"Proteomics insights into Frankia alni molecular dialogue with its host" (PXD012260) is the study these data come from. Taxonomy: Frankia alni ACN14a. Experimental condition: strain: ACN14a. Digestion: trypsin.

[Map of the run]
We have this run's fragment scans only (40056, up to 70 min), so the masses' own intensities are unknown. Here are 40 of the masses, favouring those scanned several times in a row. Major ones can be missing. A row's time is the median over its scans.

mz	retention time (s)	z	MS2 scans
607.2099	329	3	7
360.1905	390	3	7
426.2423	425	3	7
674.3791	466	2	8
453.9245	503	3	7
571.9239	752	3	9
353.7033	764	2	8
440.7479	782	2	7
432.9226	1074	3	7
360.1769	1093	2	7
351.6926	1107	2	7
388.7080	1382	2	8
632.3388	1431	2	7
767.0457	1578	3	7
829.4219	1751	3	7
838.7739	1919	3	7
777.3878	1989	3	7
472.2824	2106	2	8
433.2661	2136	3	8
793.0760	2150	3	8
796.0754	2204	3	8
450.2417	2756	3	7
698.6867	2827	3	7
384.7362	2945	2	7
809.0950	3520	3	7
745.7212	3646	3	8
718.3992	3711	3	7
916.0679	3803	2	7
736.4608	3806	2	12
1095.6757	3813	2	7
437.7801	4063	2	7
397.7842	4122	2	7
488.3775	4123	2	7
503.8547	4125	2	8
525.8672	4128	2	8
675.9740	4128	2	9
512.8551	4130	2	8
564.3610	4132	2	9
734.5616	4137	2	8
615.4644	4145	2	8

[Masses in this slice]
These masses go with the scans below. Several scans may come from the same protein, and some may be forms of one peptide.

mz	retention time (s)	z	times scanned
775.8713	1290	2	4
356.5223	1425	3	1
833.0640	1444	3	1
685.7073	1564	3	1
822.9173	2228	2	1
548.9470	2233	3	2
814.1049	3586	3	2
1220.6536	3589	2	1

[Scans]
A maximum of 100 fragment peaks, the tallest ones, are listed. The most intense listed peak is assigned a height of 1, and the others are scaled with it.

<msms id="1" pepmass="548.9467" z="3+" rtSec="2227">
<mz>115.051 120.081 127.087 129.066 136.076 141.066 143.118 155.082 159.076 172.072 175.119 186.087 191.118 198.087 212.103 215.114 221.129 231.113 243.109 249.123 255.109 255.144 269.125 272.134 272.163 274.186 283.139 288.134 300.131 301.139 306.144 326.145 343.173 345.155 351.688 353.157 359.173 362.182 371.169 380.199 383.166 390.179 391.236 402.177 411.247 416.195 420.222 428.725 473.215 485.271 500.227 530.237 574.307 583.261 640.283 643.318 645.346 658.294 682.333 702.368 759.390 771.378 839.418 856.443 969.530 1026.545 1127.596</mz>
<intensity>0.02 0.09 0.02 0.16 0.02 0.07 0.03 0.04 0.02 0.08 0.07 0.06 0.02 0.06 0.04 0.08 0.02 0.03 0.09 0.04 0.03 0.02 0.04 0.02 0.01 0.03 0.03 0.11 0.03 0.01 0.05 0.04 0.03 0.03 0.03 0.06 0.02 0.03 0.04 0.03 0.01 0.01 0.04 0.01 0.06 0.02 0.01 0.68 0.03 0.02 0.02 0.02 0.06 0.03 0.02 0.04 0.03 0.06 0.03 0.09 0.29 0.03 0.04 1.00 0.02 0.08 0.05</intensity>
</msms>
Leading candidate: GAGGGAFTGLPGGAYHVR (prob. 99%)
From: Raf kinase inhibitor homologous protein (FRAAL0033, Q0RUM3)
Annotated peaks:
m/z 175.12: y(1)
m/z 274.19: y(2)
m/z 411.25: y(3)
m/z 574.31: y(4)
m/z 645.35: y(5)
m/z 702.37: y(6)
m/z 351.69: y(6)(2+)
m/z 759.39: y(7)
m/z 380.20: y(7)(2+)
m/z 856.44: y(8)
m/z 428.73: y(8)(2+)
m/z 969.53: y(9)
m/z 485.27: y(9)(2+)
m/z 1026.55: y(10)
m/z 1127.60: y(11)
m/z 129.07: b(2)
m/z 186.09: b(3)
m/z 243.11: b(4)
m/z 300.13: b(5)
m/z 371.17: b(6)
m/z 343.17: y(6)-NH3(2+)
m/z 839.42: y(8)-NH3
m/z 353.16: b(6)-H2O
m/z 500.23: b(7)-H2O
m/z 658.29: b(9)-H2O
m/z 771.38: b(10)-H2O
m/z 215.11: a(4)
m/z 272.13: a(5)
m/z 115.05: int GG
m/z 127.09: int PG-CO
m/z 141.07: int TG-H2O
m/z 155.08: int PG
m/z 159.08: int TG
m/z 172.07: int GGG
m/z 212.10: int PGG
m/z 221.13: int FT-CO
m/z 231.11: int FT-H2O
m/z 249.12: int FT
m/z 272.16: int TGL
m/z 283.14: int PGGA
m/z 288.13: int FTG-H2O
m/z 306.14: int FTG
m/z 583.26: int PGGAYH
m/z 120.08: immonium F
m/z 136.08: immonium Y

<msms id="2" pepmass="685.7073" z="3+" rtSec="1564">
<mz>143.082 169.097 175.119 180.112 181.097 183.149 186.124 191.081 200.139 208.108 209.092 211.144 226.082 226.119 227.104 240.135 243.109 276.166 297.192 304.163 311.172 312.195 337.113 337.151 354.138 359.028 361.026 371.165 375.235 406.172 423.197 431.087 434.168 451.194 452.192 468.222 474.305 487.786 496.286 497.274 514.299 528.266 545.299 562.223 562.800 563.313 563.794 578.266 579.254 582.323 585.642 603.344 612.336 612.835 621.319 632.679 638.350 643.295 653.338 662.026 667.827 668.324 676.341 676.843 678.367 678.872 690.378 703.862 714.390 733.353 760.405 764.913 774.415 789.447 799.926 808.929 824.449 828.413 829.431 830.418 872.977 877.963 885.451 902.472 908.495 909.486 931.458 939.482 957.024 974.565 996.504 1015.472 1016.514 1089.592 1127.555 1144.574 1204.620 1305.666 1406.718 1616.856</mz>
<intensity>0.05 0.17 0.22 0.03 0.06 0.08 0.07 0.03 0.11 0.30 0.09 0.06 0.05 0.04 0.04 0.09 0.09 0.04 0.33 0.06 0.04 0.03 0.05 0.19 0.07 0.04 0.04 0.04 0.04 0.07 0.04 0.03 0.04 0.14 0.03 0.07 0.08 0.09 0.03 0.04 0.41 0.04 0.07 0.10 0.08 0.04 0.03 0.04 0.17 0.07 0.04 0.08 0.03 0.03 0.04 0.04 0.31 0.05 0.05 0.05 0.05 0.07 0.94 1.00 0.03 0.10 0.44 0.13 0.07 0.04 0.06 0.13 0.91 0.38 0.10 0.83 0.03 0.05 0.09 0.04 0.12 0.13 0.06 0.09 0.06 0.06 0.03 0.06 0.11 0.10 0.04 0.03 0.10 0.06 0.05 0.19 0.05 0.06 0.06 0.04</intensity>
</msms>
Leading candidate: AAPAKPLTTDDGKVSEVVTR (prob. 99%)
From: YncI copper-binding domain-containing protein (FRAAL0091, Q0RUG7)
Annotated peaks:
m/z 175.12: y(1)
m/z 276.17: y(2)
m/z 375.24: y(3)
m/z 474.31: y(4)
m/z 603.34: y(5)
m/z 690.38: y(6)
m/z 789.45: y(7)
m/z 974.57: y(9)
m/z 487.79: y(9)(2+)
m/z 1089.59: y(10)
m/z 545.30: y(10)(2+)
m/z 1204.62: y(11)
m/z 1305.67: y(12)
m/z 653.34: y(12)(2+)
m/z 1406.72: y(13)
m/z 703.86: y(13)(2+)
m/z 760.41: y(14)(2+)
m/z 1616.86: y(15)
m/z 808.93: y(15)(2+)
m/z 872.98: y(16)(2+)
m/z 908.50: y(17)(2+)
m/z 957.02: y(18)(2+)
m/z 638.35: y(18)(3+)
m/z 662.03: y(19)(3+)
m/z 143.08: b(2)
m/z 240.14: b(3)
m/z 311.17: b(4)
m/z 799.93: y(15)-H2O(2+)
m/z 297.19: int PAK
m/z 312.20: int PLT
m/z 528.27: int PLTTD
m/z 643.30: int PLTTDD
Another precursor seems to contribute: QPQNQPYPIER (2+), giving b(2) 226.12, y(2) 304.16, b(4) 468.22, y(4) 514.30, y(6) 774.42, y(7) 902.47, y(8) 1016.51, y(9) 1144.57

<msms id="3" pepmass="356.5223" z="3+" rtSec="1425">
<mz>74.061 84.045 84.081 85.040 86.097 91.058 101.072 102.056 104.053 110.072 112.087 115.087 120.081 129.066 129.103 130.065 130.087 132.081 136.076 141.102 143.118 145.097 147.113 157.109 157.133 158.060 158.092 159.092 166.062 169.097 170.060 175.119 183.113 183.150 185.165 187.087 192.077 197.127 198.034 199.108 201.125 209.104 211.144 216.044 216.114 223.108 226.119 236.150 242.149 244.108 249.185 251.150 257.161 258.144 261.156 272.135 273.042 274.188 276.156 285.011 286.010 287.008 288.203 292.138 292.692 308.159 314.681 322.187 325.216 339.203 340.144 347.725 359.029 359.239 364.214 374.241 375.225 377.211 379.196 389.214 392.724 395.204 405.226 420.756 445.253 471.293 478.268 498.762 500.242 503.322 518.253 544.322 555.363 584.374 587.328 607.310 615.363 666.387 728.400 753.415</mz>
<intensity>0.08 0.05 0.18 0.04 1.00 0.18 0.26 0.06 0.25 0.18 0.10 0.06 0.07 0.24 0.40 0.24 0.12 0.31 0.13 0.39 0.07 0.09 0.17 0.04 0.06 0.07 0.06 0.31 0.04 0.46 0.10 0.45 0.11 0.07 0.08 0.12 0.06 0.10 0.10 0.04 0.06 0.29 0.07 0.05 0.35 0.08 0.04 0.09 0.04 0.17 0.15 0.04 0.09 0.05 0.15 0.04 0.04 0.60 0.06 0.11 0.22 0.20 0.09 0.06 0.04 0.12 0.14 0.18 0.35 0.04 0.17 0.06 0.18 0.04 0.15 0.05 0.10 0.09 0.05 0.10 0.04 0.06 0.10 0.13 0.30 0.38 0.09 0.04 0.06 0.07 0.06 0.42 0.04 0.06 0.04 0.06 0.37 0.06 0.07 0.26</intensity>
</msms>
Leading candidate: AGWSYKVEK (prob. 90%)
From: YncI copper-binding domain-containing protein (FRAAL0091, Q0RUG7)
Annotated peaks:
m/z 147.11: y(1)
m/z 74.06: y(1)(2+)
m/z 276.16: y(2)
m/z 375.23: y(3)
m/z 503.32: y(4)
m/z 666.39: y(5)
m/z 753.42: y(6)
m/z 377.21: y(6)(2+)
m/z 498.76: y(8)(2+)
m/z 129.07: b(2)
m/z 129.10: y(1)-H2O
m/z 130.09: y(1)-NH3
m/z 258.14: y(2)-H2O
m/z 101.07: a(2)
m/z 84.05: immonium E-H2O
m/z 84.08: immonium K-NH3
m/z 102.06: immonium E
m/z 136.08: immonium Y
m/z 159.09: immonium W
Another precursor seems to contribute: GALPLNK (2+), giving b(3) 242.15, y(2) 261.16, b(4) 339.20, y(3) 374.24, y(4) 471.29, y(5) 584.37

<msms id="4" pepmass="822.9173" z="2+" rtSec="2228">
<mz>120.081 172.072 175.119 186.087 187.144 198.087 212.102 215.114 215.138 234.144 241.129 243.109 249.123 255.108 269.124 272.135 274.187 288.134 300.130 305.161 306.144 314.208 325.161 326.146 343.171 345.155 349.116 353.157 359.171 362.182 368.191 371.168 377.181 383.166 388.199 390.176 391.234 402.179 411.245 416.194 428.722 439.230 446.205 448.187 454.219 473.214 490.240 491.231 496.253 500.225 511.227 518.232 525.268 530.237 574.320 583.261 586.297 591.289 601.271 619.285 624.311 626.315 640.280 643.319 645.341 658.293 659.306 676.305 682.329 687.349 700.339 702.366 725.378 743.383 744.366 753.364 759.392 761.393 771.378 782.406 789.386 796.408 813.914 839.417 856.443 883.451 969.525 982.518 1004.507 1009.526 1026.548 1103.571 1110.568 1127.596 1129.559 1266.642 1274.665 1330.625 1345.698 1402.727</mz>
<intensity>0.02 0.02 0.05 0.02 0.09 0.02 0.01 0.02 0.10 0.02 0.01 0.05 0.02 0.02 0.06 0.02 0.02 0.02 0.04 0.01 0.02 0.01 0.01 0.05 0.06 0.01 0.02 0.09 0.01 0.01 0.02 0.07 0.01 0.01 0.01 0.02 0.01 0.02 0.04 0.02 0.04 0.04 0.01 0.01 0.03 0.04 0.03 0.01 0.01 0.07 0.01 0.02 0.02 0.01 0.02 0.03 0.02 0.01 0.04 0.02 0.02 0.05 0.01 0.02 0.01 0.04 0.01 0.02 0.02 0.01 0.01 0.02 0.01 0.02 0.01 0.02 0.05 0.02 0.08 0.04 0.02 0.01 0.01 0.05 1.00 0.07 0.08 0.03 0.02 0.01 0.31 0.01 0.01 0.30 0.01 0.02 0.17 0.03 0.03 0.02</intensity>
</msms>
The same neutral mass as scan 1, in a different charge state and at about the same time. The peaks in common include scan 1's y(3), y(5), y(6), y(7), y(8), y(9), y(10) and y(11).
Leading candidate: GAGGGAFTGLPGGAYHVR (prob. 99%)
From: Raf kinase inhibitor homologous protein (FRAAL0033, Q0RUM3)
Annotated peaks:
m/z 175.12: y(1)
m/z 274.19: y(2)
m/z 411.25: y(3)
m/z 645.34: y(5)
m/z 702.37: y(6)
m/z 759.39: y(7)
m/z 856.44: y(8)
m/z 969.53: y(9)
m/z 1026.55: y(10)
m/z 1127.60: y(11)
m/z 1274.67: y(12)
m/z 1345.70: y(13)
m/z 1402.73: y(14)
m/z 186.09: b(3)
m/z 243.11: b(4)
m/z 300.13: b(5)
m/z 371.17: b(6)
m/z 518.23: b(7)
m/z 619.29: b(8)
m/z 676.31: b(9)
m/z 789.39: b(10)
m/z 839.42: y(8)-NH3
m/z 1009.53: y(10)-NH3
m/z 1110.57: y(11)-NH3
m/z 353.16: b(6)-H2O
m/z 500.23: b(7)-H2O
m/z 601.27: b(8)-H2O
m/z 658.29: b(9)-H2O
m/z 771.38: b(10)-H2O
m/z 215.11: a(4)
m/z 272.14: a(5)
m/z 343.17: a(6)
m/z 490.24: a(7)
m/z 591.29: a(8)
m/z 761.39: a(10)
m/z 813.91: precursor-H2O(2+)
m/z 172.07: int GGG
m/z 212.10: int PGG
m/z 249.12: int FT
m/z 288.13: int FTG-H2O
m/z 306.14: int FTG
m/z 377.18: int GAFT
m/z 446.21: int PGGAY
m/z 583.26: int PGGAYH
m/z 120.08: immonium F
Another precursor seems to contribute: TLVSNM(+15.99)VTGVTAGYSK (2+), giving b(2) 215.14, y(2) 234.14, b(3) 314.21, y(5) 525.27, y(6) 626.32, y(7) 725.38, y(8) 782.41, y(9) 883.45, y(10) 982.52, y(11) 1129.56, y(13) 1330.63

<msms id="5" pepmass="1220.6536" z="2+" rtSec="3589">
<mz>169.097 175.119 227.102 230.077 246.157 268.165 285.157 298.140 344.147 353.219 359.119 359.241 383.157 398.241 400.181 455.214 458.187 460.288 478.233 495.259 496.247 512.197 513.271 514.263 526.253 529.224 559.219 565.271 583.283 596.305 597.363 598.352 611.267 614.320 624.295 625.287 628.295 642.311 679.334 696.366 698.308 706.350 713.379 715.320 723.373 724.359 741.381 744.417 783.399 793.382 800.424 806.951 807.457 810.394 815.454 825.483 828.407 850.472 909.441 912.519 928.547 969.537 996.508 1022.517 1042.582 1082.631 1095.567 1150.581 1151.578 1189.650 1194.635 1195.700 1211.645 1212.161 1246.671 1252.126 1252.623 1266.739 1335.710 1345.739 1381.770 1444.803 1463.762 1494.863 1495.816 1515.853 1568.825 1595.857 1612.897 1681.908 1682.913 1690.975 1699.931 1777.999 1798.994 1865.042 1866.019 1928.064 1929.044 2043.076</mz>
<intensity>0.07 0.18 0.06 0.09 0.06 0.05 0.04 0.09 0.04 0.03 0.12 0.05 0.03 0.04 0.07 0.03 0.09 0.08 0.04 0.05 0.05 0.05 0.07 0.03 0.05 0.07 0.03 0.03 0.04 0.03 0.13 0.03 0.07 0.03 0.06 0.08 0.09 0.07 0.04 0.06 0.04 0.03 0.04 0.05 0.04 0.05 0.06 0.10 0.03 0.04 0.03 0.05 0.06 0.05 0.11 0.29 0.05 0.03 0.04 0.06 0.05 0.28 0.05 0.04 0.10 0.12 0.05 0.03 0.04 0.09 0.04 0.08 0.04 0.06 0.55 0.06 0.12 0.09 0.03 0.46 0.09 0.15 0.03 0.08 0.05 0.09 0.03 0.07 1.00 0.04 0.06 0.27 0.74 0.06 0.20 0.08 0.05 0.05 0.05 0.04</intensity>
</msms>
Leading candidate: LGINDEVSPAVVGFNLAFHTLAR (prob. 99%)
From: Raf kinase inhibitor homologous protein (FRAAL0033, Q0RUM3)
Annotated peaks:
m/z 175.12: y(1)
m/z 246.16: y(2)
m/z 359.24: y(3)
m/z 460.29: y(4)
m/z 744.42: y(6)
m/z 815.45: y(7)
m/z 928.55: y(8)
m/z 1042.58: y(9)
m/z 1189.65: y(10)
m/z 1246.67: y(11)
m/z 1345.74: y(12)
m/z 1444.80: y(13)
m/z 1515.85: y(14)
m/z 1612.90: y(15)
m/z 806.95: y(15)(2+)
m/z 1699.93: y(16)
m/z 850.47: y(16)(2+)
m/z 1798.99: y(17)
m/z 1928.06: y(18)
m/z 2043.08: y(19)
m/z 398.24: b(4)
m/z 513.27: b(5)
m/z 642.31: b(6)
m/z 741.38: b(7)
m/z 828.41: b(8)
m/z 996.51: b(10)
m/z 1095.57: b(11)
m/z 1194.64: b(12)
m/z 1595.86: y(15)-NH3
m/z 1681.91: y(16)-H2O
m/z 1682.91: y(16)-NH3
m/z 495.26: b(5)-H2O
m/z 496.25: b(5)-NH3
m/z 624.30: b(6)-H2O
m/z 625.29: b(6)-NH3
m/z 723.37: b(7)-H2O
m/z 724.36: b(7)-NH3
m/z 810.39: b(8)-H2O
m/z 614.32: a(6)
m/z 1211.65: precursor-H2O(2+)
m/z 169.10: int PA
m/z 230.08: int ND
m/z 268.17: int PAV
m/z 285.16: int GIN
m/z 344.15: int DEV
m/z 359.12: int NDE
m/z 400.18: int GIND
m/z 458.19: int NDEV
m/z 807.46: y(15)(2+) iso1

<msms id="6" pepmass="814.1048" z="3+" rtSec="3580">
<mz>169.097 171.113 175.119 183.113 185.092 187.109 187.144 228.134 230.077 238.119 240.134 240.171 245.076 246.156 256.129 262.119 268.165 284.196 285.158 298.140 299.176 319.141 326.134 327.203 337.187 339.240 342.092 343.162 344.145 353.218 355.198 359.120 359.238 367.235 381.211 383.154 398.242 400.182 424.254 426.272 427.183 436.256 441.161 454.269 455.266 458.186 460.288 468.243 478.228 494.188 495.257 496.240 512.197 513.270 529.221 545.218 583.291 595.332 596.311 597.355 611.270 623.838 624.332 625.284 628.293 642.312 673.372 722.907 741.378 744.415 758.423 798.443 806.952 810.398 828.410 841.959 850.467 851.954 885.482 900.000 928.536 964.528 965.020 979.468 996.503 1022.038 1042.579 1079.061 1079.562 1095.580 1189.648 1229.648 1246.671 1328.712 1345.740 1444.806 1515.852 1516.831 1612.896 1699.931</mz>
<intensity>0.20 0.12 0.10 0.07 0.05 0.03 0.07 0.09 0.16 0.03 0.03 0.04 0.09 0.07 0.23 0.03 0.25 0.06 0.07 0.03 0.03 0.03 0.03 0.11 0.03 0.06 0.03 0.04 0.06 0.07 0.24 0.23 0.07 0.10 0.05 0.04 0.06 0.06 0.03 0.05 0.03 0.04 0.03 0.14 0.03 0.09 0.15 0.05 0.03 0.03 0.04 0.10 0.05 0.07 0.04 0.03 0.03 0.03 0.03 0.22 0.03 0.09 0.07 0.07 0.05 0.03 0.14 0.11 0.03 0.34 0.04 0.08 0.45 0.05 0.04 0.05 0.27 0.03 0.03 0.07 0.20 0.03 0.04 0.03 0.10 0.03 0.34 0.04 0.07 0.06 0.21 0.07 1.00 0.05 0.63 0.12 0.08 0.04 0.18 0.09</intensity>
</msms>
Same neutral mass as scan 5, at another charge and at about the same time. The peaks in common include scan 5's y(11), y(12), y(13), y(14), y(15), y(15)(2+), y(16) and y(16)(2+).
Leading candidate: LGINDEVSPAVVGFNLAFHTLAR (prob. 99%)
From: Raf kinase inhibitor homologous protein (FRAAL0033, Q0RUM3)
Annotated peaks:
m/z 175.12: y(1)
m/z 246.16: y(2)
m/z 359.24: y(3)
m/z 460.29: y(4)
m/z 299.18: y(5)(2+)
m/z 744.42: y(6)
m/z 928.54: y(8)
m/z 1042.58: y(9)
m/z 1189.65: y(10)
m/z 595.33: y(10)(2+)
m/z 1246.67: y(11)
m/z 623.84: y(11)(2+)
m/z 1345.74: y(12)
m/z 673.37: y(12)(2+)
m/z 1444.81: y(13)
m/z 722.91: y(13)(2+)
m/z 1515.85: y(14)
m/z 758.42: y(14)(2+)
m/z 1612.90: y(15)
m/z 806.95: y(15)(2+)
m/z 1699.93: y(16)
m/z 850.47: y(16)(2+)
m/z 900.00: y(17)(2+)
m/z 964.53: y(18)(2+)
m/z 1022.04: y(19)(2+)
m/z 1079.06: y(20)(2+)
m/z 171.11: b(2)
m/z 284.20: b(3)
m/z 398.24: b(4)
m/z 513.27: b(5)
m/z 642.31: b(6)
m/z 741.38: b(7)
m/z 828.41: b(8)
m/z 996.50: b(10)
m/z 1229.65: y(11)-NH3
m/z 1328.71: y(12)-NH3
m/z 798.44: y(15)-NH3(2+)
m/z 841.96: y(16)-NH3(2+)
m/z 381.21: b(4)-NH3
m/z 495.26: b(5)-H2O
m/z 496.24: b(5)-NH3
m/z 625.28: b(6)-NH3
m/z 810.40: b(8)-H2O
m/z 979.47: b(10)-NH3
m/z 169.10: int PA
m/z 185.09: int SP
m/z 187.11: int VS
m/z 228.13: int IN
m/z 230.08: int ND
m/z 238.12: int SPA-H2O
m/z 245.08: int DE
m/z 256.13: int SPA
m/z 262.12: int FN
m/z 268.17: int PAV
m/z 285.16: int GIN
m/z 319.14: int GFN
m/z 326.13: int DEV-H2O
m/z 327.20: int AVVG
m/z 343.16: int IND
m/z 344.15: int DEV
m/z 355.20: int VSPA
m/z 359.12: int NDE
m/z 367.24: int PAVV
m/z 400.18: int GIND
m/z 424.25: int PAVVG
m/z 458.19: int NDEV
m/z 1079.56: y(20)(2+) iso1

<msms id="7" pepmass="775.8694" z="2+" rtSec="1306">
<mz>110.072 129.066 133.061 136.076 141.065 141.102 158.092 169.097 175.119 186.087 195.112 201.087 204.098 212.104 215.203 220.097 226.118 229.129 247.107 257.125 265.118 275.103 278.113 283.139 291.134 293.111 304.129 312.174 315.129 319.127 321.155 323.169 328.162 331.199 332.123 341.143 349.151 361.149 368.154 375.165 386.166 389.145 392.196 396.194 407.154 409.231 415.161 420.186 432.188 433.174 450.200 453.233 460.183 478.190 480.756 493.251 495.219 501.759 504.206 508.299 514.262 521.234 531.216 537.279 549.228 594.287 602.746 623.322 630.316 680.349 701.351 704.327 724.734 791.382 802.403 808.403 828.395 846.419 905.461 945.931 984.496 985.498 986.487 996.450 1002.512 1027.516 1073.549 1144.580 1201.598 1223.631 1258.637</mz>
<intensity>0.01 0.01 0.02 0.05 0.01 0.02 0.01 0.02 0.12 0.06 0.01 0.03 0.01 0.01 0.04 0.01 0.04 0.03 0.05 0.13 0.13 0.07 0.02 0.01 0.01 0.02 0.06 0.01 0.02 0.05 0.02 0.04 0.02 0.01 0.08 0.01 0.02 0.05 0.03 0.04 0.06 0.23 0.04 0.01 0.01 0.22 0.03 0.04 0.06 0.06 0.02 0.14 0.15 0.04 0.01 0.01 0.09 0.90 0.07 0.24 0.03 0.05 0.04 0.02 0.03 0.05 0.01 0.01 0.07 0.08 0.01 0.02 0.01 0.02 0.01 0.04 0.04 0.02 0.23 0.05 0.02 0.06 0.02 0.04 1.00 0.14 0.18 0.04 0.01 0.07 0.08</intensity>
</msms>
Leading candidate: EYGGAAPPQGDVPHR (prob. 99%)
From: Raf kinase inhibitor homologous protein (FRAAL0033, Q0RUM3)
Annotated peaks:
m/z 175.12: y(1)
m/z 312.17: y(2)
m/z 409.23: y(3)
m/z 508.30: y(4)
m/z 623.32: y(5)
m/z 680.35: y(6)
m/z 808.40: y(7)
m/z 905.46: y(8)
m/z 453.23: y(8)(2+)
m/z 1002.51: y(9)
m/z 501.76: y(9)(2+)
m/z 1073.55: y(10)
m/z 537.28: y(10)(2+)
m/z 1144.58: y(11)
m/z 1201.60: y(12)
m/z 1258.64: y(13)
m/z 293.11: b(2)
m/z 407.15: b(4)
m/z 478.19: b(5)
m/z 549.23: b(6)
m/z 158.09: y(1)-NH3
m/z 791.38: y(7)-NH3
m/z 396.19: y(7)-NH3(2+)
m/z 984.50: y(9)-H2O
m/z 985.50: y(9)-NH3
m/z 493.25: y(9)-NH3(2+)
m/z 275.10: b(2)-H2O
m/z 332.12: b(3)-H2O
m/z 389.15: b(4)-H2O
m/z 460.18: b(5)-H2O
m/z 531.22: b(6)-H2O
m/z 265.12: a(2)
m/z 450.20: a(5)
m/z 521.23: a(6)
m/z 129.07: int GA
m/z 141.10: int AP-CO
m/z 169.10: int AP
m/z 186.09: int QG
m/z 195.11: int PP
m/z 226.12: int PQ
m/z 257.13: int GGAA
m/z 278.11: int YGG
m/z 283.14: int PQG
m/z 323.17: int PPQ
m/z 349.15: int YGGA
m/z 495.22: int PPQGD
m/z 594.29: int PPQGDV
m/z 110.07: immonium H
m/z 136.08: immonium Y

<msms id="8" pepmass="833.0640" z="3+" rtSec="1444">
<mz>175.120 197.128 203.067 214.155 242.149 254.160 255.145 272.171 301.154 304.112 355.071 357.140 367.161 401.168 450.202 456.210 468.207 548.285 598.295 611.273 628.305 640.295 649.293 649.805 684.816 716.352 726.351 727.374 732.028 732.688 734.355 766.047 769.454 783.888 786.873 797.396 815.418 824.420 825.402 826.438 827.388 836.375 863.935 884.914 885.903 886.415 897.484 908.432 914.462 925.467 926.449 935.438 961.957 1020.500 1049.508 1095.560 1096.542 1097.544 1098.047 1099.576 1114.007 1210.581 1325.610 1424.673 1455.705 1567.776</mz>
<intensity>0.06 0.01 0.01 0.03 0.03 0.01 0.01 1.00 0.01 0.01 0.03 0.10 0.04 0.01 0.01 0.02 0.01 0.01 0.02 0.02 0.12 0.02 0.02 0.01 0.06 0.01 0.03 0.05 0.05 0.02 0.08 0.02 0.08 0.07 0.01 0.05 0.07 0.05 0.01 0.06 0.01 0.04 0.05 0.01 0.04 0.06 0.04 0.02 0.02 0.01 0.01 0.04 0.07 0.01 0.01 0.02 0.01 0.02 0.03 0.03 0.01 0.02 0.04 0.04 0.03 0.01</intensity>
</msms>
Leading candidate: SDTPGPDTPGHTAAASHAVVPGSDPR (prob. 99%)
From: Allophanate hydrolase (FRAAL4907, Q0RG41)
Annotated peaks:
m/z 175.12: y(1)
m/z 272.17: y(2)
m/z 628.31: y(6)
m/z 727.37: y(7)
m/z 826.44: y(8)
m/z 897.48: y(9)
m/z 815.42: y(17)(2+)
m/z 863.94: y(18)(2+)
m/z 914.46: y(19)(2+)
m/z 1020.50: y(21)(2+)
m/z 1097.54: y(23)(2+)
m/z 732.03: y(23)(3+)
m/z 203.07: b(2)
m/z 304.11: b(3)
m/z 401.17: b(4)
m/z 836.38: b(18)(2+)
m/z 885.90: b(19)(2+)
m/z 935.44: b(20)(2+)
m/z 254.16: y(2)-H2O
m/z 255.15: y(2)-NH3
m/z 611.27: y(6)-NH3
m/z 926.45: b(20)-H2O(2+)
m/z 827.39: precursor-NH3(3+)
m/z 197.13: int VP
m/z 301.15: int AAAS
m/z 357.14: int PGSD
m/z 367.16: int PGPD
m/z 468.21: int PGPDT
m/z 1098.05: y(23)(2+) iso1

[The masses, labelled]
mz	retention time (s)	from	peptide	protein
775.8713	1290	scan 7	EYGGAAPPQGDVPHR	Raf kinase inhibitor homologous protein (Q0RUM3)
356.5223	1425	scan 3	AGWSYKVEK	YncI copper-binding domain-containing protein (Q0RUG7)
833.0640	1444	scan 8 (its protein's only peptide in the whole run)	SDTPGPDTPGHTAAASHAVVPGSDPR	Allophanate hydrolase (Q0RG41) (rests on one peptide)
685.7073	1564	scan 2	AAPAKPLTTDDGKVSEVVTR	YncI copper-binding domain-containing protein (Q0RUG7)
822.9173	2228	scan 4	GAGGGAFTGLPGGAYHVR	Raf kinase inhibitor homologous protein (Q0RUM3)
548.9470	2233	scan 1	GAGGGAFTGLPGGAYHVR	Raf kinase inhibitor homologous protein (Q0RUM3)
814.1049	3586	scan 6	LGINDEVSPAVVGFNLAFHTLAR	Raf kinase inhibitor homologous protein (Q0RUM3)
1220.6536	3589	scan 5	LGINDEVSPAVVGFNLAFHTLAR	Raf kinase inhibitor homologous protein (Q0RUM3)

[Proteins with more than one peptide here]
- Scans 1, 4, 5, 6 and 7: 3 peptides of Raf kinase inhibitor homologous protein (FRAAL0033, Q0RUM3). These scans cover residues 75-92, 99-113 and 126-148 of its 157 residues.
- Scans 2 and 3: 2 peptides of YncI copper-binding domain-containing protein (FRAAL0091, Q0RUG7). These scans cover residues 57-85 of its 218 residues.